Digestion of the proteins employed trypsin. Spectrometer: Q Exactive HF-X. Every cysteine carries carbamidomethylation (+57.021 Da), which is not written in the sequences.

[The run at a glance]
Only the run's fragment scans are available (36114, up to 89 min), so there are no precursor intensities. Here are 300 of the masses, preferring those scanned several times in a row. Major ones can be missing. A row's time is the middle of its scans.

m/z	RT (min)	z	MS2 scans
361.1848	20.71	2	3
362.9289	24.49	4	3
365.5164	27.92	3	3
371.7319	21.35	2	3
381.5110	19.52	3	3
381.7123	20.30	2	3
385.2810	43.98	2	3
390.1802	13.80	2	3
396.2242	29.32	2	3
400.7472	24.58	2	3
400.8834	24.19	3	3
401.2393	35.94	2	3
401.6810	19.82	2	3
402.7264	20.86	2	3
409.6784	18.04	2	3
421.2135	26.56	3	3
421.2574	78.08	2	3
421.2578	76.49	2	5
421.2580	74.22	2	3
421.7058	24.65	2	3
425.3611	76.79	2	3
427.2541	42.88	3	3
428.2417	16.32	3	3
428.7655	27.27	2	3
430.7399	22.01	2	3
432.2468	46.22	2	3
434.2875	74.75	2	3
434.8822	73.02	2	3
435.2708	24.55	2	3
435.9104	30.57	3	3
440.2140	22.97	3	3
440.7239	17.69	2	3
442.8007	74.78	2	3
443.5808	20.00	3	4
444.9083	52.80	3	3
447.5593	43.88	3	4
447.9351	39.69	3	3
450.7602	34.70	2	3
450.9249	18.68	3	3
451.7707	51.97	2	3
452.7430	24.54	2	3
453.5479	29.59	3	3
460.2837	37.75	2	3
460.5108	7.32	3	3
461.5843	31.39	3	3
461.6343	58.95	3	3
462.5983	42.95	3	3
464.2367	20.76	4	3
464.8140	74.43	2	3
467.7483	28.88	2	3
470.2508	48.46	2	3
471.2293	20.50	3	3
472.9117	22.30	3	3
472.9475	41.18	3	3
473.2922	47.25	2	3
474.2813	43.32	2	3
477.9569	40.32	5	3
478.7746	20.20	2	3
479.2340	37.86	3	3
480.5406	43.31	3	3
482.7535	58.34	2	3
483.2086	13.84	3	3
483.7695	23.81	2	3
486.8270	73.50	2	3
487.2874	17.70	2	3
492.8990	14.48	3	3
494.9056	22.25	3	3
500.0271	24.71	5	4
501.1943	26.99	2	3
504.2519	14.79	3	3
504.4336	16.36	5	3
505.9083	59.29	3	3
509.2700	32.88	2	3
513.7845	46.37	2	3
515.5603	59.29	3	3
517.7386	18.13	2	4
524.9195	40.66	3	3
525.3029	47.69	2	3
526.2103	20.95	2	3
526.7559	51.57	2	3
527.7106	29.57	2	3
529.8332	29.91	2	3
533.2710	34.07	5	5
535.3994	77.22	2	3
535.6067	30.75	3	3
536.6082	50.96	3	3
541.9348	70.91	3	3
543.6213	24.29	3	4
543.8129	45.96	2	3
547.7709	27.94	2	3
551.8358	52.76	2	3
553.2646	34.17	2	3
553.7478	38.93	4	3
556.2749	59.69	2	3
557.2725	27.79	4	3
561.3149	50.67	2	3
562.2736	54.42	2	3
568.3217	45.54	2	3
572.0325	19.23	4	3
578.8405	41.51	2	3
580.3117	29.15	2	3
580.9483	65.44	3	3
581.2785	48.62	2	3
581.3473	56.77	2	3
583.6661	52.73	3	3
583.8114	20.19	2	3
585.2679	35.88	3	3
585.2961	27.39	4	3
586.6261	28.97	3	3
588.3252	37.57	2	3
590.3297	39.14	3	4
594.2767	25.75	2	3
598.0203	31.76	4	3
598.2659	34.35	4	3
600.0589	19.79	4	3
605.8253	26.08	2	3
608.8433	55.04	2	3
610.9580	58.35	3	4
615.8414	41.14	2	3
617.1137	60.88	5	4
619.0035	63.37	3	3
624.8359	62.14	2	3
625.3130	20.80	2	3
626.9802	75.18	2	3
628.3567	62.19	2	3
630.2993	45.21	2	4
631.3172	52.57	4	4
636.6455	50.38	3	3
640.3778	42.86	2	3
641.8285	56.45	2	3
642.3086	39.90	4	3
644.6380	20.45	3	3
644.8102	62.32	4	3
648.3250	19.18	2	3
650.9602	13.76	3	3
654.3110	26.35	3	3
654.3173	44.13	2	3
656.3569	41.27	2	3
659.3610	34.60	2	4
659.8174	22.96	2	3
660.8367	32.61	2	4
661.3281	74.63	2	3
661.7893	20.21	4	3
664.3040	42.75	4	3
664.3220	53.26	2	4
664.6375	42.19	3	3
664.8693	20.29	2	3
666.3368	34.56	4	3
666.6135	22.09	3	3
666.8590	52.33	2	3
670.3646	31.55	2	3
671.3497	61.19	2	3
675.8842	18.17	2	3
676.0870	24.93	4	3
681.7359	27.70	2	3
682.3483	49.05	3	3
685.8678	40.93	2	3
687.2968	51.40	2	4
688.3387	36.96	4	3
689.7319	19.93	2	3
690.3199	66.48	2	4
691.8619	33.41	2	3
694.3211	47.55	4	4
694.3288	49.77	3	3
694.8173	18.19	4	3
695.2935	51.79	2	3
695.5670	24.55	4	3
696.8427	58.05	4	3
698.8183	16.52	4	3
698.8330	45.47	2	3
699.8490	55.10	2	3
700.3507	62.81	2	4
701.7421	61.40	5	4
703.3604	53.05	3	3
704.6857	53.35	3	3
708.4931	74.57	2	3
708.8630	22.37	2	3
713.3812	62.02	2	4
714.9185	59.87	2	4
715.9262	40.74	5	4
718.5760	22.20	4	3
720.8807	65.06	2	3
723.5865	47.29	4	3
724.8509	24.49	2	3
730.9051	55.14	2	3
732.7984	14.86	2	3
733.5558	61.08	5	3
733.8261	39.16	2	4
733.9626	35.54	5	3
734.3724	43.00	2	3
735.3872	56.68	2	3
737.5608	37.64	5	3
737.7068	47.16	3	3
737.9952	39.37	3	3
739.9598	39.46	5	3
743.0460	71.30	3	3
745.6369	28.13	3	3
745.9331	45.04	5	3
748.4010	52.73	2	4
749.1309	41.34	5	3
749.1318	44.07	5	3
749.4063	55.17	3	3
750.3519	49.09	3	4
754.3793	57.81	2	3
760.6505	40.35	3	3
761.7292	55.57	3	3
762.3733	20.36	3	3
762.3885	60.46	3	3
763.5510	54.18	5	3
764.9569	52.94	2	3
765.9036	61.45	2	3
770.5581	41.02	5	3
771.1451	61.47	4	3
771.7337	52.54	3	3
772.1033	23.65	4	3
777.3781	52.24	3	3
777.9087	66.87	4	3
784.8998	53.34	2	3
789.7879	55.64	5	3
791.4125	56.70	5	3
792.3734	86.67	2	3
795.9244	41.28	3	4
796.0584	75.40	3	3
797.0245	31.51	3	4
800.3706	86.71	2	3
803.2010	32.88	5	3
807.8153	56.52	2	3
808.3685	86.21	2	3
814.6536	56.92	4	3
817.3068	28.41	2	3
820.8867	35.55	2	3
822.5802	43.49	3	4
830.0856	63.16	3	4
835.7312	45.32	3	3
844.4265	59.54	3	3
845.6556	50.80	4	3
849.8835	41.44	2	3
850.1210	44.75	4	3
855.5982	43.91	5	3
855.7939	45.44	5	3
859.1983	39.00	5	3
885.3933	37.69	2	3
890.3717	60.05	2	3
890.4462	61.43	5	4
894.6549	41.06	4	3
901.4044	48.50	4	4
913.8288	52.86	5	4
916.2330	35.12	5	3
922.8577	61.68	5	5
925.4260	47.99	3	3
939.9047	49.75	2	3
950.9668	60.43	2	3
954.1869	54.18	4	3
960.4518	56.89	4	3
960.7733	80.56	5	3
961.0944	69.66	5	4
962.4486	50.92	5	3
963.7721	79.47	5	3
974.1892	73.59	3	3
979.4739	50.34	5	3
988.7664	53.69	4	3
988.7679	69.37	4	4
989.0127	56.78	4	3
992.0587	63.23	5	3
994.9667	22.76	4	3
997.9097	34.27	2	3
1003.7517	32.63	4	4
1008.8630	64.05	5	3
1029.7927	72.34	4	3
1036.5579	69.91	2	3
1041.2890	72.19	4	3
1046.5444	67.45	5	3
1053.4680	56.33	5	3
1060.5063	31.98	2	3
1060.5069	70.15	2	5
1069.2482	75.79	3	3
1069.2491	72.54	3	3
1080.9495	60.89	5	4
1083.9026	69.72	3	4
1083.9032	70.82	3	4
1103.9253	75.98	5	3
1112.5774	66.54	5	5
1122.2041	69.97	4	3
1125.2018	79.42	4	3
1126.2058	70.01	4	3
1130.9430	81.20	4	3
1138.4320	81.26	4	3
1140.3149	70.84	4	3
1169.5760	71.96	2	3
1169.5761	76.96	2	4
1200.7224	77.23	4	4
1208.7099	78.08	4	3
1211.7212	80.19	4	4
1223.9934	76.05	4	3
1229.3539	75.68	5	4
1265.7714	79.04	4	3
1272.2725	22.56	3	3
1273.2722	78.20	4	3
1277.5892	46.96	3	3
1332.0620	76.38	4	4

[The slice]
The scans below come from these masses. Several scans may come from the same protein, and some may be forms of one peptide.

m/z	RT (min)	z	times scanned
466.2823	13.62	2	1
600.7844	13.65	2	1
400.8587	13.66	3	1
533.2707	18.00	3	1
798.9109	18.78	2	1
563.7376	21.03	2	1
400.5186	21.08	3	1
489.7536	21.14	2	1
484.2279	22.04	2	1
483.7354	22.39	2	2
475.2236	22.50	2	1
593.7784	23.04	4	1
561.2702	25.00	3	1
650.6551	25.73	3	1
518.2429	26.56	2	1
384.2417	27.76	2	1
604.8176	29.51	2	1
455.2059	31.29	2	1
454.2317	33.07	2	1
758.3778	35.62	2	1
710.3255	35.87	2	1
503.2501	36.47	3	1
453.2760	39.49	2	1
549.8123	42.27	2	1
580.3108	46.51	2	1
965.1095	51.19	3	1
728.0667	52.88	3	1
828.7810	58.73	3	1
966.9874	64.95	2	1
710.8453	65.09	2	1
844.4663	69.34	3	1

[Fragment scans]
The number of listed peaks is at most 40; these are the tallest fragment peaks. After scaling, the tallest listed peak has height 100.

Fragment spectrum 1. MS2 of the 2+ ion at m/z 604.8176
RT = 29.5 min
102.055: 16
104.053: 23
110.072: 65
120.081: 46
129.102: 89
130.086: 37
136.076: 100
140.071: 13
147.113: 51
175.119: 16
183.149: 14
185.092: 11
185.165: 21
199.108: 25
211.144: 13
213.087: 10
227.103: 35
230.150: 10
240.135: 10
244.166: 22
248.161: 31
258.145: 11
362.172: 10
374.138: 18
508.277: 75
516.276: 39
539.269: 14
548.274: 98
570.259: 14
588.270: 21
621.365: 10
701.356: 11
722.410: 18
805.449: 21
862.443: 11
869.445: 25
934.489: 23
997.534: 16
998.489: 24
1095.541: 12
Ions assigned:
| m/z | ion |
|---|---|
| 147.113 | y1 +K |
| 248.161 | y2 +T |
| 508.277 | y4 +PY |
| 621.365 | y5 +L |
| 722.410 | y6 +T |
| 869.445 | y7 +M[+15.9949] |
| 998.489 | y8 +E |
| 1095.541 | y9 +P |
| 548.274 | y9++ |
| 211.144 | b2 +IP |
| 588.270 | b5 +EM[+15.9949]T |
| 701.356 | b6 +L |
| 129.102 | y1-H2O |
| 130.086 | y1-NH3 |
| 230.150 | y2-H2O |
| 805.449 | y7-CH4SO |
| 934.489 | y8-CH4SO |
| 516.276 | y9-CH4SO++ |
| 539.269 | y9-H2O++ |
| 570.259 | b5-H2O |
| 183.149 | a2 |
| 199.108 | int(PE-CO) |
| 227.103 | int(PE) |
| 362.172 | int(M[+15.9949]TL) |
| 374.138 | int(PEM[+15.9949]) |
| 102.055 | imm(E) |
| 104.053 | imm(M) |
| 136.076 | imm(Y) |
Best candidate: IPEM[+15.9949]TLPYTK
Certainty: 0.99

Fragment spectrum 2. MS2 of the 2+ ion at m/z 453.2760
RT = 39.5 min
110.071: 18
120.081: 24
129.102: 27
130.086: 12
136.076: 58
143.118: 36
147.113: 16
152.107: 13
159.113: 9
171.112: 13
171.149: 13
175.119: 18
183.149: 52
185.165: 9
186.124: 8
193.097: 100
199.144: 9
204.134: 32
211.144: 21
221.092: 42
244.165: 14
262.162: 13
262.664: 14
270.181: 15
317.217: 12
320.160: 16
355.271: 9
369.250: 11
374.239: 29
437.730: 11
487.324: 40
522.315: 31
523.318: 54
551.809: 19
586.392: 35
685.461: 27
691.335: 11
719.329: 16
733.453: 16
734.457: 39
Ions assigned:
| m/z | ion |
|---|---|
| 147.113 | y1 +K |
| 204.134 | y2 +G |
| 317.217 | y3 +I |
| 374.239 | y4 +G |
| 487.324 | y5 +L |
| 244.165 | y5++ |
| 586.392 | y6 +V |
| 685.461 | y7 +V |
| 221.092 | b2 +GY |
| 320.160 | b3 +V |
| 129.102 | y1-H2O |
| 130.086 | y1-NH3 |
| 186.124 | y2-H2O |
| 193.097 | a2 |
| 143.118 | int(LG-CO) |
| 171.112 | int(LG) |
| 171.149 | int(VV-CO) |
| 199.144 | int(VV) |
| 270.181 | int(VLG) |
| 369.250 | int(VVLG) |
| 136.076 | imm(Y) |
Best candidate: GYVVLGIGK
Certainty: 0.99

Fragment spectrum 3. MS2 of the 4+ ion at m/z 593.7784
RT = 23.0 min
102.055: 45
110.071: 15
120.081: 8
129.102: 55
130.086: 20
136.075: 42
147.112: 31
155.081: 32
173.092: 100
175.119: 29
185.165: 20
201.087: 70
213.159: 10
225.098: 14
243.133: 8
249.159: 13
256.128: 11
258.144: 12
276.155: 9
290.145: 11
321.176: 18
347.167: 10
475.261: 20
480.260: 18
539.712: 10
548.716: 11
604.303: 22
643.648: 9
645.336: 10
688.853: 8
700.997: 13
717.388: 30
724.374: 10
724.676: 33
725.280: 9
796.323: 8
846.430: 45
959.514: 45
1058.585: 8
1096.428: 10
Ions assigned:
| m/z | ion |
|---|---|
| 175.119 | y1 +R |
| 290.145 | y2 +D |
| 347.167 | y3 +G |
| 475.261 | y4 +K |
| 604.303 | y5 +E |
| 717.388 | y6 +L |
| 846.430 | y7 +E |
| 959.514 | y8 +L |
| 480.260 | y8++ |
| 1058.585 | y9 +V |
| 645.336 | y12++ +GSS |
| 688.853 | y13++ +S |
| 724.374 | y14++ +A |
| 643.648 | y18+++ |
| 700.997 | y20+++ +GD |
| 724.676 | y21+++ +A |
| 201.087 | b2 +AE |
| 173.092 | a2 |
| 185.165 | int(VL-CO) |
| 213.159 | int(VL) |
| 225.098 | int(SH) |
| 243.133 | int(LE) |
| 258.144 | int(EK) |
| 102.055 | imm(E) |
| 110.071 | imm(H) |
Best candidate: AEAGDSHEQASGSSVLELEKGDR
Certainty: 0.99

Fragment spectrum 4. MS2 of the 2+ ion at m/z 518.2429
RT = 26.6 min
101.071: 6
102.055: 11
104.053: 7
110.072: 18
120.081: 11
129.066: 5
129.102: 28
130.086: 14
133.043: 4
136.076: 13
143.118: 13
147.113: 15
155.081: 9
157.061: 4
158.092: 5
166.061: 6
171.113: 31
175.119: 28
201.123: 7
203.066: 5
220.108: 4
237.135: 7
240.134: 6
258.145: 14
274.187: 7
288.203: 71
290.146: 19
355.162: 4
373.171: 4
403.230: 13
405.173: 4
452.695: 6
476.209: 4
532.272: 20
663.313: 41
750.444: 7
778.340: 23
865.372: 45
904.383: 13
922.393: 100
Ions assigned:
| m/z | ion |
|---|---|
| 175.119 | y1 +R |
| 288.203 | y2 +L |
| 403.230 | y3 +D |
| 532.272 | y4 +E |
| 663.313 | y5 +M |
| 778.340 | y6 +D |
| 865.372 | y7 +S |
| 922.393 | y8 +G |
| 171.113 | b2 +LG |
| 258.145 | b3 +S |
| 373.171 | b4 +D |
| 158.092 | y1-NH3 |
| 904.383 | y8-H2O |
| 452.695 | y8-H2O++ |
| 240.134 | b3-H2O |
| 355.162 | b4-H2O |
| 143.118 | a2 |
| 203.066 | int(SD) |
| 102.055 | imm(E) |
| 104.053 | imm(M) |
Best candidate: LGSDMEDLR
Certainty: 0.99

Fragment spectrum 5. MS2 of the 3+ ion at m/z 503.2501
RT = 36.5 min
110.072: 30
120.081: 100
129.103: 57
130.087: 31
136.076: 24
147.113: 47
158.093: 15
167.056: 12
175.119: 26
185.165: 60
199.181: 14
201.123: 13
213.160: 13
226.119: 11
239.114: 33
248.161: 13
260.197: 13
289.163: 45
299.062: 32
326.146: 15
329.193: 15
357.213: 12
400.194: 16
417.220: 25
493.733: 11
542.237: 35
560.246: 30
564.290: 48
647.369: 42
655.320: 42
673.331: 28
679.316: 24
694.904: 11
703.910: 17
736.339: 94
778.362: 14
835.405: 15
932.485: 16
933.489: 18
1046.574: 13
Ions assigned:
| m/z | ion |
|---|---|
| 175.119 | y1 +R |
| 289.163 | y3 +GG |
| 417.220 | y4 +Q |
| 564.290 | y5 +F |
| 679.316 | y6 +D |
| 736.339 | y7 +G |
| 835.405 | y8 +V |
| 239.114 | b2 +TH |
| 326.146 | b3 +S |
| 560.246 | b5 +FS |
| 673.331 | b6 +I |
| 158.093 | y1-NH3 |
| 400.194 | y4-NH3 |
| 542.237 | b5-H2O |
| 655.320 | b6-H2O |
| 185.165 | int(IV-CO) |
| 201.123 | int(SI) |
| 213.160 | int(IV) |
| 357.213 | int(SIVG) |
| 110.072 | imm(H) |
| 120.081 | imm(F) |
Best candidate: THSFSIVGDFQGGR
Certainty: 0.99

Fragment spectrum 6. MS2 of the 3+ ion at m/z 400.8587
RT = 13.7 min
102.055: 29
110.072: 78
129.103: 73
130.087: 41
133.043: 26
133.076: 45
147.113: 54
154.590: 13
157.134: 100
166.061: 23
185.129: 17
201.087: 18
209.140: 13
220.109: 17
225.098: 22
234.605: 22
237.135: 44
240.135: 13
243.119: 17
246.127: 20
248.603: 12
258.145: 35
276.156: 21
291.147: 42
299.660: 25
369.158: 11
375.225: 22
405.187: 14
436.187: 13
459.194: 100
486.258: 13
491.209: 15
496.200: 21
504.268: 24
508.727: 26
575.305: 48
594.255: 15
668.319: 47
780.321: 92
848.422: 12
Ions assigned:
| m/z | ion |
|---|---|
| 147.113 | y1 +K |
| 276.156 | y2 +E |
| 436.187 | y3 +C |
| 594.255 | y5 +GT |
| 780.321 | y7 +GE |
| 459.194 | y8++ +H |
| 508.727 | y9++ +V |
| 185.129 | b2 +AL |
| 129.103 | y1-H2O |
| 130.087 | y1-NH3 |
| 258.145 | y2-H2O |
| 157.134 | a2 |
| 209.140 | int(VH-CO) |
| 237.135 | int(VH) |
| 102.055 | imm(E) |
| 110.072 | imm(H) |
| 133.043 | imm(C(cam)) |
Best candidate: ALVHGEGTCEK
Certainty: 0.99

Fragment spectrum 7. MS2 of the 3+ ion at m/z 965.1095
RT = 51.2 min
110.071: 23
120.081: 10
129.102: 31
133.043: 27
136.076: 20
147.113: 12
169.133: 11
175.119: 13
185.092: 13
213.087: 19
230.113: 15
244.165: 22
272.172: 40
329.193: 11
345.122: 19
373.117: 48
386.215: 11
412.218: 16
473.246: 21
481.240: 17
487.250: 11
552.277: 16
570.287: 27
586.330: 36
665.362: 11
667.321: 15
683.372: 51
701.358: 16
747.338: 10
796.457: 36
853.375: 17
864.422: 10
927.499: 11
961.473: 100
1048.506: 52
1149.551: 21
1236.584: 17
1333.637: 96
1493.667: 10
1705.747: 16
Ions assigned:
| m/z | ion |
|---|---|
| 175.119 | y1 +R |
| 272.172 | y2 +P |
| 386.215 | y3 +N |
| 473.246 | y4 +S |
| 586.330 | y5 +L |
| 701.358 | y6 +D |
| 864.422 | y7 +Y |
| 961.473 | y8 +P |
| 481.240 | y8++ |
| 1048.506 | y9 +S |
| 1149.551 | y10 +T |
| 1236.584 | y11 +S |
| 1333.637 | y12 +P |
| 667.321 | y12++ |
| 1493.667 | y13 +C |
| 747.338 | y13++ |
| 1705.747 | y15 +PD |
| 853.375 | y15++ |
| 412.218 | b4 |
| 570.287 | b6 +SA |
| 683.372 | b7 +I |
| 796.457 | b8 +I |
| 927.499 | b9 +M |
| 552.277 | b6-H2O |
| 665.362 | b7-H2O |
| 169.133 | a2 |
| 185.092 | int(PS) |
| 213.087 | int(PD) |
| 345.122 | int(CPS) |
| 373.117 | int(CPD) |
| 133.043 | imm(C(cam)) |
| 136.076 | imm(Y) |
Best candidate: PVSQSAIIMTCPDCPSTSPYDLSNPR
Certainty: 0.99

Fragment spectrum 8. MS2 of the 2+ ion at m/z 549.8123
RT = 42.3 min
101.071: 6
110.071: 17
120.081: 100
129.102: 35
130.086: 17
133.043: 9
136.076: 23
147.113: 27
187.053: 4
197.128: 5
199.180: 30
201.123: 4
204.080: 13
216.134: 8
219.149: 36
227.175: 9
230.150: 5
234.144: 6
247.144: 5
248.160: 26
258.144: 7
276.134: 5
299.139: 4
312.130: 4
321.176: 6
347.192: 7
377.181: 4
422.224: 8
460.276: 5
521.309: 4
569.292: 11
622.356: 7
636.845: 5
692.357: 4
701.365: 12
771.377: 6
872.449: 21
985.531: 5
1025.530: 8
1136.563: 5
Ions assigned:
| m/z | ion |
|---|---|
| 147.113 | y1 +K |
| 521.309 | y4 +FQV |
| 622.356 | y5 +T |
| 872.449 | y7 +SY |
| 985.531 | y8 +L |
| 227.175 | b2 +IL |
| 129.102 | y1-H2O |
| 130.086 | y1-NH3 |
| 199.180 | a2 |
| 201.123 | int(LS) |
| 276.134 | int(FQ) |
| 377.181 | int(TFQ) |
| 101.071 | imm(Q) |
| 120.081 | imm(F) |
| 136.076 | imm(Y) |
Best candidate: ILSYTFQVK
Certainty: 0.99

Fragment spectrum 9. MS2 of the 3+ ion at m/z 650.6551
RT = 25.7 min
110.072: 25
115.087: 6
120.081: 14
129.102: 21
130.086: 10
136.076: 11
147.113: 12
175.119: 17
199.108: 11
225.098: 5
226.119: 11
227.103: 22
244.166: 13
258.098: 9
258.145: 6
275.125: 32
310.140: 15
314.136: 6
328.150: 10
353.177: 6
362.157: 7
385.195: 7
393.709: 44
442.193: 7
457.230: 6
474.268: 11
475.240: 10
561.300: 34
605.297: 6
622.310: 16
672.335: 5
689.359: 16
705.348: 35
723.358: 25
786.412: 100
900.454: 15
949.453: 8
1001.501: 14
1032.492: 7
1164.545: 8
Ions assigned:
| m/z | ion |
|---|---|
| 175.119 | y1 +R |
| 474.268 | y4 +GLE |
| 561.300 | y5 +S |
| 689.359 | y6 +Q |
| 786.412 | y7 +P |
| 393.709 | y7++ |
| 900.454 | y8 +N |
| 1001.501 | y9 +T |
| 275.125 | b2 +HH |
| 362.157 | b3 +S |
| 475.240 | b4 +I |
| 622.310 | b5 +F |
| 723.358 | b6 +T |
| 949.453 | b8 +PE |
| 1164.545 | b10 +TN |
| 672.335 | y6-NH3 |
| 385.195 | y7-NH3++ |
| 605.297 | y11-H2O++ |
| 457.230 | b4-H2O |
| 705.348 | b6-H2O |
| 353.177 | b6-H2O++ |
| 1032.492 | b9-H2O |
| 199.108 | int(TP) |
| 225.098 | int(HS) |
| 226.119 | int(PQ) |
| 227.103 | int(PE) |
| 258.145 | int(SGL) |
| 310.140 | int(TPE-H2O) |
| 328.150 | int(TPE) |
| 442.193 | int(PETN) |
| 110.072 | imm(H) |
| 120.081 | imm(F) |
Best candidate: HHSIFTPETNPQSGLER
Certainty: 0.99

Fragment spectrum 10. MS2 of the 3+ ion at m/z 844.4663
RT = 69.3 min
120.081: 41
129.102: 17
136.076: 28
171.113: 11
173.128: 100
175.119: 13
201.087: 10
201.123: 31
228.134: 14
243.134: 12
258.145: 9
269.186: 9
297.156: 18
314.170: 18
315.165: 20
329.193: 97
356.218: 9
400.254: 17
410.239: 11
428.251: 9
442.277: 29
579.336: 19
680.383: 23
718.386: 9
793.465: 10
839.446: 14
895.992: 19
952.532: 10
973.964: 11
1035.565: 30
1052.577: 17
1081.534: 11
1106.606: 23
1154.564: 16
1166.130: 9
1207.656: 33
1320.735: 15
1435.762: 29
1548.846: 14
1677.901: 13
Ions assigned:
| m/z | ion |
|---|---|
| 175.119 | y1 +R |
| 329.193 | y3 +PG |
| 442.277 | y4 +L |
| 579.336 | y5 +H |
| 680.383 | y6 +T |
| 793.465 | y7 +L |
| 1035.565 | y9 +NQ |
| 1106.606 | y10 +A |
| 1207.656 | y11 +T |
| 1320.735 | y12 +L |
| 1435.762 | y13 +D |
| 718.386 | y13++ |
| 1548.846 | y14 +L |
| 1677.901 | y15 +E |
| 839.446 | y15++ |
| 895.992 | y16++ +L |
| 952.532 | y17++ +L |
| 1052.577 | y19++ +AE |
| 1166.130 | y22++ +GGL |
| 201.123 | b2 +SL |
| 258.145 | b3 +G |
| 315.165 | b4 +G |
| 428.251 | b5 +L |
| 297.156 | b4-H2O |
| 410.239 | b5-H2O |
| 173.128 | a2 |
| 400.254 | a5 |
| 171.113 | int(LG) |
| 201.087 | int(AE) |
| 228.134 | int(LGG) |
| 243.134 | int(EL) |
| 314.170 | int(LAE) |
| 356.218 | int(ELL) |
Best candidate: SLGGLAELLELDLTANQLTHLPGR
Certainty: 0.99

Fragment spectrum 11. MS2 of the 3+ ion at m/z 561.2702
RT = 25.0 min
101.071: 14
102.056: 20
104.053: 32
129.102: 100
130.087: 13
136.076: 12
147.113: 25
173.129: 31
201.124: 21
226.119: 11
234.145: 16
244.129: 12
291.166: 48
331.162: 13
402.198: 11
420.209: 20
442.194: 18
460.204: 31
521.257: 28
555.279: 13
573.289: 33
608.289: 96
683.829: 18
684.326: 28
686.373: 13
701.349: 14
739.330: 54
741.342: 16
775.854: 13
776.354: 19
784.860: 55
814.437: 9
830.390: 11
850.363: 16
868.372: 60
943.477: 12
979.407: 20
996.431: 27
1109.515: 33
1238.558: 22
Ions assigned:
| m/z | ion |
|---|---|
| 147.113 | y1 +K |
| 234.145 | y2 +S |
| 291.166 | y3 +G |
| 420.209 | y4 +E |
| 521.257 | y5 +T |
| 608.289 | y6 +S |
| 739.330 | y7 +M |
| 868.372 | y8 +E |
| 996.431 | y9 +Q |
| 1109.515 | y10 +L |
| 1238.558 | y11 +E |
| 683.829 | y12++ +K |
| 741.342 | y13++ +D |
| 784.860 | y14++ +S |
| 201.124 | b2 +IS |
| 573.289 | b5 +DKE |
| 686.373 | b6 +L |
| 814.437 | b7 +Q |
| 943.477 | b8 +E |
| 129.102 | y1-H2O |
| 130.087 | y1-NH3 |
| 402.198 | y4-H2O |
| 850.363 | y8-H2O |
| 979.407 | y9-NH3 |
| 775.854 | y14-H2O++ |
| 776.354 | y14-NH3++ |
| 555.279 | b5-H2O |
| 173.129 | a2 |
| 244.129 | int(DK) |
| 331.162 | int(SDK) |
| 460.204 | int(SDKE) |
| 101.071 | imm(Q) |
| 102.056 | imm(E) |
| 104.053 | imm(M) |
| 684.326 | y12++ isotope |
Best candidate: ISDKELQEMSTEGSK
Certainty: 0.99

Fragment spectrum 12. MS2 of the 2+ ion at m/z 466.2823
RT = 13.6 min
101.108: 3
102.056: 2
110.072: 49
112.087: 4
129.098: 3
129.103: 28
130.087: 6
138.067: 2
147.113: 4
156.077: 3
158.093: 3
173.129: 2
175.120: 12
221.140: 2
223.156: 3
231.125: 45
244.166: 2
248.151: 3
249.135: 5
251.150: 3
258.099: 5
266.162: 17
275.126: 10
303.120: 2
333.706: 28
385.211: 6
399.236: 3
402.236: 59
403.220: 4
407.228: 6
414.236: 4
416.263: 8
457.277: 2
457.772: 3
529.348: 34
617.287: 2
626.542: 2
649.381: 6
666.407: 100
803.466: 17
Ions assigned:
| m/z | ion |
|---|---|
| 175.120 | y1 +R |
| 416.263 | y3 +QL |
| 529.348 | y4 +I |
| 666.407 | y5 +H |
| 333.706 | y5++ |
| 803.466 | y6 +H |
| 402.236 | y6++ |
| 266.162 | b2 +KH |
| 403.220 | b3 +H |
| 158.093 | y1-NH3 |
| 399.236 | y3-NH3 |
| 649.381 | y5-NH3 |
| 248.151 | b2-H2O |
| 249.135 | b2-NH3 |
| 385.211 | b3-H2O |
| 101.108 | a1 |
| 457.277 | parent-H2O++ |
| 457.772 | parent-NH3++ |
| 223.156 | int(HI-CO) |
| 251.150 | int(HI) |
| 275.126 | int(HH) |
| 110.072 | imm(H) |
| 112.087 | imm(R-NH3) |
Best candidate: KHHIQLR
Certainty: 0.99

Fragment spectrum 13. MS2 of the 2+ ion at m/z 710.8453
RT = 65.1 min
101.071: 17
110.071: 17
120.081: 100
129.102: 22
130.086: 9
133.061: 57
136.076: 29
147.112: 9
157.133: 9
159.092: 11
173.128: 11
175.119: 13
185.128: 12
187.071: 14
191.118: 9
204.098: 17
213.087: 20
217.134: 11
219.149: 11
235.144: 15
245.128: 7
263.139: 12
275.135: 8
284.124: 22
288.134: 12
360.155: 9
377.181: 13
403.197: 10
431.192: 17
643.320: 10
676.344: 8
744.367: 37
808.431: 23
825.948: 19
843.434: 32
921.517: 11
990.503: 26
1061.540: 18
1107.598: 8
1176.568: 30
Ions assigned:
| m/z | ion |
|---|---|
| 175.119 | y1 +R |
| 643.320 | y5 |
| 744.367 | y6 +T |
| 843.434 | y7 +V |
| 990.503 | y8 +F |
| 1061.540 | y9 +A |
| 1176.568 | y10 +D |
| 245.128 | b2 +FP |
| 360.155 | b3 +D |
| 431.192 | b4 +A |
| 217.134 | a2 |
| 403.197 | a4 |
| 187.071 | int(DA) |
| 213.087 | int(PD) |
| 284.124 | int(PDA) |
| 120.081 | imm(F) |
Best candidate: FPDAFVTFSSFR
Certainty: 0.99

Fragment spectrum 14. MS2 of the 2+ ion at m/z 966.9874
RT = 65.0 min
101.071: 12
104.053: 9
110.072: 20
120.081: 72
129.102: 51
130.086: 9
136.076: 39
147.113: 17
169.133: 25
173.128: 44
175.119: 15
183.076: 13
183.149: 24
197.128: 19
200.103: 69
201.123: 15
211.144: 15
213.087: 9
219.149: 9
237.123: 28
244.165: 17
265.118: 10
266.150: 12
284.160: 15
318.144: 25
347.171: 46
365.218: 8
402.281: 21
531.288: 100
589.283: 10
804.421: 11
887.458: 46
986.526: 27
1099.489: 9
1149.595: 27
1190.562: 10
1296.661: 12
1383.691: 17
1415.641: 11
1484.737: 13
Ions assigned:
| m/z | ion |
|---|---|
| 175.119 | y1 +R |
| 531.288 | y5 |
| 887.458 | y9 |
| 986.526 | y10 +V |
| 1149.595 | y11 +Y |
| 1296.661 | y12 +F |
| 1383.691 | y13 +S |
| 1484.737 | y14 +T |
| 318.144 | b3-H2O |
| 213.087 | int(DP) |
| 120.081 | imm(F) |
| 136.076 | imm(Y) |
Best candidate: FSTLTSFYVGALDPTASR
Certainty: 0.90

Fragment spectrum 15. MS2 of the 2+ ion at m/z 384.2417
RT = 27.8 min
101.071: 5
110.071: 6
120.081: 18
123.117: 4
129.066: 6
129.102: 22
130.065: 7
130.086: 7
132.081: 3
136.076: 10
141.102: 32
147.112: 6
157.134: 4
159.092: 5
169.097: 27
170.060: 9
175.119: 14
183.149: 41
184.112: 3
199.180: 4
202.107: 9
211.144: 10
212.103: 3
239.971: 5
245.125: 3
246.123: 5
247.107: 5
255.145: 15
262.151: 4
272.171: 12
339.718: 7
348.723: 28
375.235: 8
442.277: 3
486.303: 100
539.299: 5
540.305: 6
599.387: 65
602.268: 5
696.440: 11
Ions assigned:
| m/z | ion |
|---|---|
| 175.119 | y1 +R |
| 272.171 | y2 +P |
| 486.303 | y4 +TL |
| 599.387 | y5 +I |
| 696.440 | y6 +P |
| 348.723 | y6++ |
| 169.097 | b2 +AP |
| 255.145 | y2-NH3 |
| 339.718 | y6-H2O++ |
| 141.102 | a2 |
| 375.235 | parent-H2O++ |
| 183.149 | int(PI-CO) |
| 211.144 | int(PI) |
Best candidate: APITLPR
Certainty: 0.99

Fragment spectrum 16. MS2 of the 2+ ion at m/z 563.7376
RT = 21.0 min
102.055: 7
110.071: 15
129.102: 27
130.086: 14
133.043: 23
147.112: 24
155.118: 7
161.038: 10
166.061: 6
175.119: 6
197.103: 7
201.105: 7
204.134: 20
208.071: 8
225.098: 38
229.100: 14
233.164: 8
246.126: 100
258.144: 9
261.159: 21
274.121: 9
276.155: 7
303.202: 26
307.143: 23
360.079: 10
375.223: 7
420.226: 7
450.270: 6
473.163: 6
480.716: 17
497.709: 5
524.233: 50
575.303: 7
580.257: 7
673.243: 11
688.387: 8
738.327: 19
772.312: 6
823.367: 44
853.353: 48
Ions assigned:
| m/z | ion |
|---|---|
| 147.112 | y1 +K |
| 307.143 | y2 +C |
| 420.226 | y3 +L |
| 580.257 | y4 +C |
| 738.327 | y6 +GT |
| 853.353 | y7 +D |
| 274.121 | b2 +CI |
| 129.102 | y1-H2O |
| 130.086 | y1-NH3 |
| 133.043 | a1 |
| 246.126 | a2 |
Best candidate: CIDGTCLCK
Certainty: 0.99

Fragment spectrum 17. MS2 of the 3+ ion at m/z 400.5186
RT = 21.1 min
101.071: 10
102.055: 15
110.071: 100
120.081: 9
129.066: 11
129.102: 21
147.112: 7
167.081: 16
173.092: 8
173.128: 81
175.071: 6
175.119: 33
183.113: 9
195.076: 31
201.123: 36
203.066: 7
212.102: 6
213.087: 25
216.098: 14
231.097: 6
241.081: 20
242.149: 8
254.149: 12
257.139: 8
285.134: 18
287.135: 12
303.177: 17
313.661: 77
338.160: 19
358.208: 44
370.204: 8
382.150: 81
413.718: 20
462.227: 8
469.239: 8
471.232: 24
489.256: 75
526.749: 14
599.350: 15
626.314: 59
Ions assigned:
| m/z | ion |
|---|---|
| 175.119 | y1 +R |
| 303.177 | y2 +Q |
| 489.256 | y3 +W |
| 626.314 | y4 +H |
| 313.661 | y4++ |
| 370.204 | y5++ +I |
| 413.718 | y6++ +S |
| 471.232 | y7++ +D |
| 462.227 | y7-H2O++ |
| 526.749 | y8-H2O++ |
| 241.081 | b2-H2O |
| 102.055 | a1 |
| 231.097 | a2 |
| 173.128 | int(SI-CO) |
| 175.071 | int(DS-CO) |
| 183.113 | int(SI-H2O) |
| 201.123 | int(SI) |
| 203.066 | int(DS) |
| 101.071 | imm(Q) |
| 110.071 | imm(H) |
Best candidate: EEDSIHWQR
Certainty: 0.99

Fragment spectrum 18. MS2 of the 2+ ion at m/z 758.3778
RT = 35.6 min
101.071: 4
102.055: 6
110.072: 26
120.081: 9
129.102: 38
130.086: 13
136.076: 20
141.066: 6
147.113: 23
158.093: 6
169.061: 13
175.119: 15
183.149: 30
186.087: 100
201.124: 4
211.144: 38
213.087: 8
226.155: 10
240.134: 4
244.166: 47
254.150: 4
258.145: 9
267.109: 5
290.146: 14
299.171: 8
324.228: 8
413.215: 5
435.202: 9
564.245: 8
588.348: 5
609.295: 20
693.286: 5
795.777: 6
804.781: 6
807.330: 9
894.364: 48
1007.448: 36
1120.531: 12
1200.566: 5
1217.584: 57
Ions assigned:
| m/z | ion |
|---|---|
| 147.113 | y1 +K |
| 435.202 | y3 +CQ |
| 564.245 | y4 +E |
| 693.286 | y5 +E |
| 807.330 | y6 +N |
| 894.364 | y7 +S |
| 1007.448 | y8 +I |
| 1120.531 | y9 +L |
| 1217.584 | y10 +P |
| 609.295 | y10++ |
| 186.087 | b2 +AN |
| 299.171 | b3 +I |
| 129.102 | y1-H2O |
| 130.086 | y1-NH3 |
| 258.145 | y2-NH3 |
| 1200.566 | y10-NH3 |
| 169.061 | b2-NH3 |
| 158.093 | a2 |
| 183.149 | int(IP-CO) |
| 201.124 | int(IS) |
| 211.144 | int(IP) |
| 324.228 | int(IPL) |
| 101.071 | imm(Q) |
| 102.055 | imm(E) |
Best candidate: ANIPLISNEECQK
Certainty: 0.99

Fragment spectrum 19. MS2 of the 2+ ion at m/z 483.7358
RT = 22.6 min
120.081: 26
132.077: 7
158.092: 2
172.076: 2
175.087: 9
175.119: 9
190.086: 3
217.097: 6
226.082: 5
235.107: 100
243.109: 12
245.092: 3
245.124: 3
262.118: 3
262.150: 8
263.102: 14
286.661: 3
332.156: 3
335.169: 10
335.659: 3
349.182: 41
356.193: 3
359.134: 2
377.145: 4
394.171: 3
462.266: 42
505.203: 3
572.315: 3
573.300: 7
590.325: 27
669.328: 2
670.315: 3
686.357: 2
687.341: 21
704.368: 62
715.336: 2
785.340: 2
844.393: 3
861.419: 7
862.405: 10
Ions assigned:
| m/z | ion |
|---|---|
| 175.119 | y1 +R |
| 262.150 | y2 +S |
| 349.182 | y3 +S |
| 462.266 | y4 +L |
| 590.325 | y5 +Q |
| 704.368 | y6 +N |
| 263.102 | b2 +DF |
| 377.145 | b3 +N |
| 505.203 | b4 +Q |
| 158.092 | y1-NH3 |
| 245.124 | y2-NH3 |
| 332.156 | y3-NH3 |
| 572.315 | y5-H2O |
| 573.300 | y5-NH3 |
| 286.661 | y5-H2O++ |
| 686.357 | y6-H2O |
| 687.341 | y6-NH3 |
| 245.092 | b2-H2O |
| 359.134 | b3-H2O |
| 235.107 | a2 |
| 243.109 | int(NQ) |
| 262.118 | int(FN) |
| 356.193 | int(NQL) |
| 120.081 | imm(F) |
Best candidate: DFNQLSSR
Certainty: 0.99

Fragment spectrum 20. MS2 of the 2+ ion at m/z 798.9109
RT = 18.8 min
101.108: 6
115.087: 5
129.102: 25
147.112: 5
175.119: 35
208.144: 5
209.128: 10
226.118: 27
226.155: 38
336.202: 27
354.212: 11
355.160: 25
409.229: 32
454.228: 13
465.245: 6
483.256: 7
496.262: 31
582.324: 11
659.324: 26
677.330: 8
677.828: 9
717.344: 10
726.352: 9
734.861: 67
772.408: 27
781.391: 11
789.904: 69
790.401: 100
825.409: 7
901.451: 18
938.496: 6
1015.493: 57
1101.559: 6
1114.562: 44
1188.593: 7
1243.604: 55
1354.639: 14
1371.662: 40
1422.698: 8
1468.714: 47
Ions assigned:
| m/z | ion |
|---|---|
| 175.119 | y1 +R |
| 409.229 | y3 +PH |
| 496.262 | y4 +S |
| 659.324 | y5 +Y |
| 772.408 | y6 +L |
| 901.451 | y7 +E |
| 1015.493 | y8 +N |
| 1114.562 | y9 +V |
| 1243.604 | y10 +E |
| 1371.662 | y11 +Q |
| 1468.714 | y12 +P |
| 734.861 | y12++ |
| 226.155 | b2 +KP |
| 354.212 | b3 +Q |
| 483.256 | b4 +E |
| 582.324 | b5 +V |
| 825.409 | b7 +NE |
| 938.496 | b8 +L |
| 1101.559 | b9 +Y |
| 1188.593 | b10 +S |
| 1422.698 | b12 +PH |
| 1354.639 | y11-NH3 |
| 677.330 | y11-H2O++ |
| 677.828 | y11-NH3++ |
| 726.352 | y12-NH3++ |
| 208.144 | b2-H2O |
| 209.128 | b2-NH3 |
| 336.202 | b3-H2O |
| 465.245 | b4-H2O |
| 101.108 | a1 |
| 789.904 | parent-H2O++ |
| 790.401 | parent-NH3++ |
| 226.118 | int(PQ) |
| 355.160 | int(PQE) |
| 454.228 | int(PQEV) |
Best candidate: KPQEVNELYSPHR
Certainty: 0.99

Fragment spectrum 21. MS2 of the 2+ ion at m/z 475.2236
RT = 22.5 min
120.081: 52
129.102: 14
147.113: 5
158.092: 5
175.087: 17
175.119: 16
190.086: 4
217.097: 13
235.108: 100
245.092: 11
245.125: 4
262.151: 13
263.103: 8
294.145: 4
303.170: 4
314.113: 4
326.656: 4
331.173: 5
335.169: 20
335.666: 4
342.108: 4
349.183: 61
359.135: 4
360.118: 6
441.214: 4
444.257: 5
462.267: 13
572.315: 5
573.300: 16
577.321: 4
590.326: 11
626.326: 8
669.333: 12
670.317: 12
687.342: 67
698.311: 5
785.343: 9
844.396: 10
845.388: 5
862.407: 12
Relative to scan 19, this peptide measures about 17.02 Da lighter. Recurring here: scan 19's b2, y1, y2, y3, y4 and y5. Moved by the same mass: that scan's b3 to 360.118, y6 to 687.342.
Ions assigned:
| m/z | ion |
|---|---|
| 175.119 | y1 +R |
| 262.151 | y2 +S |
| 349.183 | y3 +S |
| 462.267 | y4 +L |
| 590.326 | y5 +Q |
| 687.342 | y6 +N[-17.0265] |
| 263.103 | b2 +DF |
| 360.118 | b3 +N[-17.0265] |
| 158.092 | y1-NH3 |
| 245.125 | y2-NH3 |
| 331.173 | y3-H2O |
| 444.257 | y4-H2O |
| 572.315 | y5-H2O |
| 573.300 | y5-NH3 |
| 669.333 | y6-H2O |
| 670.317 | y6-NH3 |
| 335.169 | y6-H2O++ |
| 245.092 | b2-H2O |
| 342.108 | b3-H2O |
| 235.108 | a2 |
| 120.081 | imm(F) |
Best candidate: DFN[-17.0265]QLSSR
Certainty: 0.75
Close rivals: none of these - 0.25

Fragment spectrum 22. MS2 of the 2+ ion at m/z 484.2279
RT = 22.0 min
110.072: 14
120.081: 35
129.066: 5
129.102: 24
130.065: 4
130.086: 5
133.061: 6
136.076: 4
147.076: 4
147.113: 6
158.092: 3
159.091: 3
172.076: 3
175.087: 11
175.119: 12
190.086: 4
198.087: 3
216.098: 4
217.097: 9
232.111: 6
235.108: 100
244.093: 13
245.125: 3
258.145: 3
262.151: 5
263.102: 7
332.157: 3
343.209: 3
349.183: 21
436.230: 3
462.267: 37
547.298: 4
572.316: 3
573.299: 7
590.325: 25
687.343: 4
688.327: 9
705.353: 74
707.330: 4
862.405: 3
Compared with scan 19, this peptide measures about 0.98 Da heavier. The peaks in common include that scan's b2, y1, y2, y3, y4 and y5. Shifted by that mass: scan 19's y6 to 705.353.
Ions assigned:
| m/z | ion |
|---|---|
| 175.119 | y1 +R |
| 262.151 | y2 +S |
| 349.183 | y3 +S |
| 462.267 | y4 +L |
| 590.325 | y5 +Q |
| 705.353 | y6 +N[+0.9840] |
| 263.102 | b2 +DF |
| 158.092 | y1-NH3 |
| 245.125 | y2-NH3 |
| 332.157 | y3-NH3 |
| 572.316 | y5-H2O |
| 573.299 | y5-NH3 |
| 687.343 | y6-H2O |
| 688.327 | y6-NH3 |
| 235.108 | a2 |
| 216.098 | int(N[+0.9840]Q-CO) |
| 244.093 | int(N[+0.9840]Q) |
| 120.081 | imm(F) |
Best candidate: DFN[+0.9840]QLSSR
Certainty: 0.99

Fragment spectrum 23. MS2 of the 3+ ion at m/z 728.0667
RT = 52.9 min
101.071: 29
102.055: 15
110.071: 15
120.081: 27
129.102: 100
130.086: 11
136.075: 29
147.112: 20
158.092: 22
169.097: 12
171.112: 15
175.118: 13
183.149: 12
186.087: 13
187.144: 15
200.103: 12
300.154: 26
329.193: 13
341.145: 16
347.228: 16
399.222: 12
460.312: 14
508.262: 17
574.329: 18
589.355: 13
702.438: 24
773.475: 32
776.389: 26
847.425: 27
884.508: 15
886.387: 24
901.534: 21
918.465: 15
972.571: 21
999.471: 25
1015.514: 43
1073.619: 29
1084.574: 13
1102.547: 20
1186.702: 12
Ions assigned:
| m/z | ion |
|---|---|
| 175.118 | y1 +R |
| 574.329 | y5 |
| 776.389 | y7 +SD |
| 847.425 | y8 +A |
| 918.465 | y9 +A |
| 1015.514 | y10 +P |
| 508.262 | y10++ |
| 1102.547 | y11 +S |
| 171.112 | b2 +LG |
| 300.154 | b3 +E |
| 399.222 | b4 +V |
| 158.092 | y1-NH3 |
| 101.071 | imm(Q) |
| 102.055 | imm(E) |
Best candidate: LGEVPITVTAVSPAASDAVTQR
Certainty: 0.90
Likely interfering peptide: NAQGEEKEILTAQALELSLK (3+, m/z 729.06): y1 147.112, b2 186.087, y3 347.228, y4 460.312, y5 589.355, y6 702.438, y7 773.475, b8 886.387, y8 901.534, y9 972.571, b9 999.471, y10 1073.619, y11 1186.702

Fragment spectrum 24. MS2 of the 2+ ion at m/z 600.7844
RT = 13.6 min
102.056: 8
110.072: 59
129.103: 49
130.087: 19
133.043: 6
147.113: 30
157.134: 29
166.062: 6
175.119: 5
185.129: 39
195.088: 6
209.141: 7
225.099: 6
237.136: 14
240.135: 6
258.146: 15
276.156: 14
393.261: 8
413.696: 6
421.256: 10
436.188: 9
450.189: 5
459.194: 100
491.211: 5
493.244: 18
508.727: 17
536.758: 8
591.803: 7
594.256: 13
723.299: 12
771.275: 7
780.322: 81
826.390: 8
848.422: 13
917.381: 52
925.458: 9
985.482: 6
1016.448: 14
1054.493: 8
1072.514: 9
The same neutral mass as scan 6, in a different charge state and at about the same time. Recurring here: that scan's b2, y1, y2, y3, y5, y7, y8++ and y9++.
Ions assigned:
| m/z | ion |
|---|---|
| 147.113 | y1 +K |
| 276.156 | y2 +E |
| 436.188 | y3 +C |
| 594.256 | y5 +GT |
| 723.299 | y6 +E |
| 780.322 | y7 +G |
| 917.381 | y8 +H |
| 459.194 | y8++ |
| 1016.448 | y9 +V |
| 508.727 | y9++ |
| 185.129 | b2 +AL |
| 421.256 | b4 +VH |
| 129.103 | y1-H2O |
| 130.087 | y1-NH3 |
| 258.146 | y2-H2O |
| 450.189 | y8-H2O++ |
| 157.134 | a2 |
| 393.261 | a4 |
| 195.088 | int(HG) |
| 209.141 | int(VH-CO) |
| 237.136 | int(VH) |
| 102.056 | imm(E) |
| 110.072 | imm(H) |
| 133.043 | imm(C(cam)) |
Best candidate: ALVHGEGTCEK
Certainty: 0.99

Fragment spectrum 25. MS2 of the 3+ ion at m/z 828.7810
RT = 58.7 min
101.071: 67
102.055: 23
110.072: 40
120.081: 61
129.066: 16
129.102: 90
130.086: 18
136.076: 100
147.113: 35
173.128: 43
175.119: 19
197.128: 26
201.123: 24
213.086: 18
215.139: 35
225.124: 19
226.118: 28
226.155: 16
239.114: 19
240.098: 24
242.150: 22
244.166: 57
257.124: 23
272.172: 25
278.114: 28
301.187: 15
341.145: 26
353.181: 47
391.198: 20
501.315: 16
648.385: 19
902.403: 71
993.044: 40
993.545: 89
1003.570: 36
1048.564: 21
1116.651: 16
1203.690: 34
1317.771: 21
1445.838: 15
Ions assigned:
| m/z | ion |
|---|---|
| 175.119 | y1 +R |
| 272.172 | y2 +P |
| 501.315 | y4 +TK |
| 648.385 | y5 +F |
| 1003.570 | y9 |
| 1116.651 | y10 +L |
| 1203.690 | y11 +S |
| 993.044 | y18++ |
| 1048.564 | y19-NH3++ |
| 225.124 | b2-H2O |
| 353.181 | b3-H2O |
| 102.055 | a1 |
| 215.139 | a2 |
| 341.145 | int(PQD) |
| 101.071 | imm(Q) |
| 120.081 | imm(F) |
| 993.545 | y18++ isotope |
Best candidate: ELQQPQDSLQLSLGNALFTKPR at M+1
Certainty: 0.90

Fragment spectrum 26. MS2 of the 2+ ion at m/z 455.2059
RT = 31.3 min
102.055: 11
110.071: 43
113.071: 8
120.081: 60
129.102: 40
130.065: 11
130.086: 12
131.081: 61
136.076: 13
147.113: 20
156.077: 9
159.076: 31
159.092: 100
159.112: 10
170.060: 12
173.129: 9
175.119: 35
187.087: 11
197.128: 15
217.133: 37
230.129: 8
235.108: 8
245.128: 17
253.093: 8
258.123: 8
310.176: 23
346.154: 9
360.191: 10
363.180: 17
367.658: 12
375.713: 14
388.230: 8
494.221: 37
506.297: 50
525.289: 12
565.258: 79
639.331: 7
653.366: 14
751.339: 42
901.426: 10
Ions assigned:
| m/z | ion |
|---|---|
| 175.119 | y1 +R |
| 363.180 | y3 +GM |
| 494.221 | y4 +M |
| 565.258 | y5 +A |
| 751.339 | y6 +W |
| 159.076 | b2 +SA |
| 346.154 | y3-NH3 |
| 367.658 | y6-NH3++ |
| 131.081 | a2 |
| 230.129 | int(AW-CO) |
| 258.123 | int(AW) |
| 159.092 | imm(W) |
Best candidate: SAWAMGMR
Certainty: 0.99

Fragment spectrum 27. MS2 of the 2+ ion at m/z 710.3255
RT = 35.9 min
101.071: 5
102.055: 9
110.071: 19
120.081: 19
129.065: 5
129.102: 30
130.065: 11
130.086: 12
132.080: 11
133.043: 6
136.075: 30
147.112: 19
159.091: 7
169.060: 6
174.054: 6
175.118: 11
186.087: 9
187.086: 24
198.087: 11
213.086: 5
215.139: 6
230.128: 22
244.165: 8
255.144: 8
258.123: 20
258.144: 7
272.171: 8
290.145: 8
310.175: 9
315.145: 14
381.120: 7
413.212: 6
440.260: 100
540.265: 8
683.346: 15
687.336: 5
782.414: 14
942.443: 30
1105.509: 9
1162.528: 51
Ions assigned:
| m/z | ion |
|---|---|
| 175.118 | y1 +R |
| 272.171 | y2 +P |
| 440.260 | y4 +PA |
| 683.346 | y6 +QD |
| 782.414 | y7 +V |
| 942.443 | y8 +C |
| 1105.509 | y9 +Y |
| 1162.528 | y10 +G |
| 258.123 | b2 +AW |
| 315.145 | b3 +G |
| 255.144 | y2-NH3 |
| 230.128 | a2 |
| 213.086 | int(DP) |
| 381.120 | int(GYC) |
| 101.071 | imm(Q) |
| 133.043 | imm(C(cam)) |
| 136.075 | imm(Y) |
| 159.091 | imm(W) |
Best candidate: AWGYCVQDPAPR
Certainty: 0.99

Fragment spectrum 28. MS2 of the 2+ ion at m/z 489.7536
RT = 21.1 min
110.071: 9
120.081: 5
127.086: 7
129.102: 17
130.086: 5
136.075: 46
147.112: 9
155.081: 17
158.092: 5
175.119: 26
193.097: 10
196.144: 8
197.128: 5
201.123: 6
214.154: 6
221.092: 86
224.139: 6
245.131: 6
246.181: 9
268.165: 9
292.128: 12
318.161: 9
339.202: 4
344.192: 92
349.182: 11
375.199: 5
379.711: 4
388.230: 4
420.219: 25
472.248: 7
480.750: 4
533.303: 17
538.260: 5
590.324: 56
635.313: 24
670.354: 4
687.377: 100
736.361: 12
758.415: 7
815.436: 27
Ions assigned:
| m/z | ion |
|---|---|
| 175.119 | y1 +R |
| 349.182 | y3 +SS |
| 420.219 | y4 +A |
| 533.303 | y5 +L |
| 590.324 | y6 +G |
| 687.377 | y7 +P |
| 344.192 | y7++ |
| 758.415 | y8 +A |
| 379.711 | y8++ |
| 815.436 | y9 +G |
| 221.092 | b2 +YG |
| 292.128 | b3 +A |
| 158.092 | y1-NH3 |
| 670.354 | y7-NH3 |
| 193.097 | a2 |
| 480.750 | parent-H2O++ |
| 127.086 | int(PG-CO) |
| 155.081 | int(PG) |
| 268.165 | int(PGL) |
| 339.202 | int(APGL) |
| 136.075 | imm(Y) |
Best candidate: YGAPGLASSR
Certainty: 0.99

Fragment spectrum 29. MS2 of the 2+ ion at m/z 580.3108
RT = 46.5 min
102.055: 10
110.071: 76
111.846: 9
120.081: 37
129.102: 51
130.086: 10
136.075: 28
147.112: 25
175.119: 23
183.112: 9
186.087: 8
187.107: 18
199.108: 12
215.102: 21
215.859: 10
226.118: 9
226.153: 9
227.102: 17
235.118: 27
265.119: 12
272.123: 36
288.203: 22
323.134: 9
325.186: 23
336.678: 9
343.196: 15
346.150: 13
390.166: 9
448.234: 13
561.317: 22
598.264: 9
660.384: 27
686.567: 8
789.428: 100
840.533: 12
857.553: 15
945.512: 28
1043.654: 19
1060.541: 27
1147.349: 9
Ions assigned:
| m/z | ion |
|---|---|
| 175.119 | y1 +R |
| 288.203 | y2 +L |
| 448.234 | y3 +C |
| 561.317 | y4 +L |
| 660.384 | y5 +V |
| 789.428 | y6 +E |
| 945.512 | y8 +GV |
| 1060.541 | y9 +D |
| 215.102 | b2 +VD |
| 272.123 | b3 +G |
| 187.107 | a2 |
| 102.055 | imm(E) |
Best candidate: VDGVEVLCLR
Certainty: 0.99

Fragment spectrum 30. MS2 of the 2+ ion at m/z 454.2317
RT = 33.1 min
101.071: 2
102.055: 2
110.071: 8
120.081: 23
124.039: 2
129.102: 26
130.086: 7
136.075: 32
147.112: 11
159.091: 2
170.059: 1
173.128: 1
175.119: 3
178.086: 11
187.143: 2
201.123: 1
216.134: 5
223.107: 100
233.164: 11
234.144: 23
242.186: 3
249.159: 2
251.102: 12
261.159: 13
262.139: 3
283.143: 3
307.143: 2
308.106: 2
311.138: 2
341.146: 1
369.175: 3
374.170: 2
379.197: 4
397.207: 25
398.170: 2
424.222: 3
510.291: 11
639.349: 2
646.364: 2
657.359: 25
Ions assigned:
| m/z | ion |
|---|---|
| 147.112 | y1 +K |
| 234.144 | y2 +S |
| 397.207 | y3 +Y |
| 510.291 | y4 +L |
| 657.359 | y5 +F |
| 251.102 | b2 +SY |
| 398.170 | b3 +F |
| 129.102 | y1-H2O |
| 130.086 | y1-NH3 |
| 216.134 | y2-H2O |
| 379.197 | y3-H2O |
| 639.349 | y5-H2O |
| 223.107 | a2 |
| 233.164 | int(FL-CO) |
| 261.159 | int(FL) |
| 283.143 | int(YF-CO) |
| 311.138 | int(YF) |
| 424.222 | int(YFL) |
| 120.081 | imm(F) |
| 136.075 | imm(Y) |
Best candidate: SYFLYSK
Certainty: 0.99

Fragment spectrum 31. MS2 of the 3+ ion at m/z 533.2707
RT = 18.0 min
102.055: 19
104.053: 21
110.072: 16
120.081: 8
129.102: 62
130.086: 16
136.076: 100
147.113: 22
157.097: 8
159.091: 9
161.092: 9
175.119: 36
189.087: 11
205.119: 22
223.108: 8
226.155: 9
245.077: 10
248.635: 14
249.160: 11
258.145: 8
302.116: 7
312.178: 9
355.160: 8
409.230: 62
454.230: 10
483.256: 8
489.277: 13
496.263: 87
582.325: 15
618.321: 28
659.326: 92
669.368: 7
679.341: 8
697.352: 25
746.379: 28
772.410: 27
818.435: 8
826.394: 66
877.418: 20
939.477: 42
Relative to scan 20, the neutral mass is about 0.98 Da heavier. The peaks in common include that scan's b2, b4, b5, y1, y3, y4, y5 and y6. Moved by the same mass: that scan's b7 to 826.394, b8 to 939.477.
Ions assigned:
| m/z | ion |
|---|---|
| 175.119 | y1 +R |
| 312.178 | y2 +H |
| 409.230 | y3 +P |
| 205.119 | y3++ |
| 496.263 | y4 +S |
| 248.635 | y4++ |
| 659.326 | y5 +Y |
| 772.410 | y6 +L |
| 226.155 | b2 +KP |
| 483.256 | b4 +QE |
| 582.325 | b5 +V |
| 697.352 | b6 +N[+0.9840] |
| 826.394 | b7 +E |
| 939.477 | b8 +L |
| 679.341 | b6-H2O |
| 245.077 | int(N[+0.9840]E) |
| 355.160 | int(PQE) |
| 454.230 | int(PQEV) |
| 102.055 | imm(E) |
| 110.072 | imm(H) |
| 136.076 | imm(Y) |
Best candidate: KPQEVN[+0.9840]ELYSPHR
Certainty: 0.99

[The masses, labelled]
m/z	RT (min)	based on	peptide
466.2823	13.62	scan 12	KHHIQLR
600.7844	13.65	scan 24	ALVHGEGTCEK
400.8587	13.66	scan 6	ALVHGEGTCEK
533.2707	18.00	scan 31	KPQEVN[+0.9840]ELYSPHR
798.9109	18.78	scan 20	KPQEVNELYSPHR
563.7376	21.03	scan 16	CIDGTCLCK
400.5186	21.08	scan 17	EEDSIHWQR
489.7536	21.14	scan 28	YGAPGLASSR
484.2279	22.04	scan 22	DFN[+0.9840]QLSSR
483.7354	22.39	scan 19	DFNQLSSR
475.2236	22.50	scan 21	DFN[-17.0265]QLSSR (uncertain)
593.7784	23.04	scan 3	AEAGDSHEQASGSSVLELEKGDR
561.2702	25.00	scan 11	ISDKELQEMSTEGSK
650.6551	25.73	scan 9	HHSIFTPETNPQSGLER
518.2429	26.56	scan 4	LGSDMEDLR
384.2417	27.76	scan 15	APITLPR
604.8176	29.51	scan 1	IPEM[+15.9949]TLPYTK
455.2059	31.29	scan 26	SAWAMGMR
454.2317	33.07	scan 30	SYFLYSK
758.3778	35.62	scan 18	ANIPLISNEECQK
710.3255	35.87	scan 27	AWGYCVQDPAPR
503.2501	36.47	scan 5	THSFSIVGDFQGGR
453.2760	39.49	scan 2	GYVVLGIGK
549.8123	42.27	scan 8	ILSYTFQVK
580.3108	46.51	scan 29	VDGVEVLCLR
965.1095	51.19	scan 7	PVSQSAIIMTCPDCPSTSPYDLSNPR
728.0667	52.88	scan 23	LGEVPITVTAVSPAASDAVTQR
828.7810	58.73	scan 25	ELQQPQDSLQLSLGNALFTKPR at M+1
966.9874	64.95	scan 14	FSTLTSFYVGALDPTASR
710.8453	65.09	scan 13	FPDAFVTFSSFR
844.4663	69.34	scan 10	SLGGLAELLELDLTANQLTHLPGR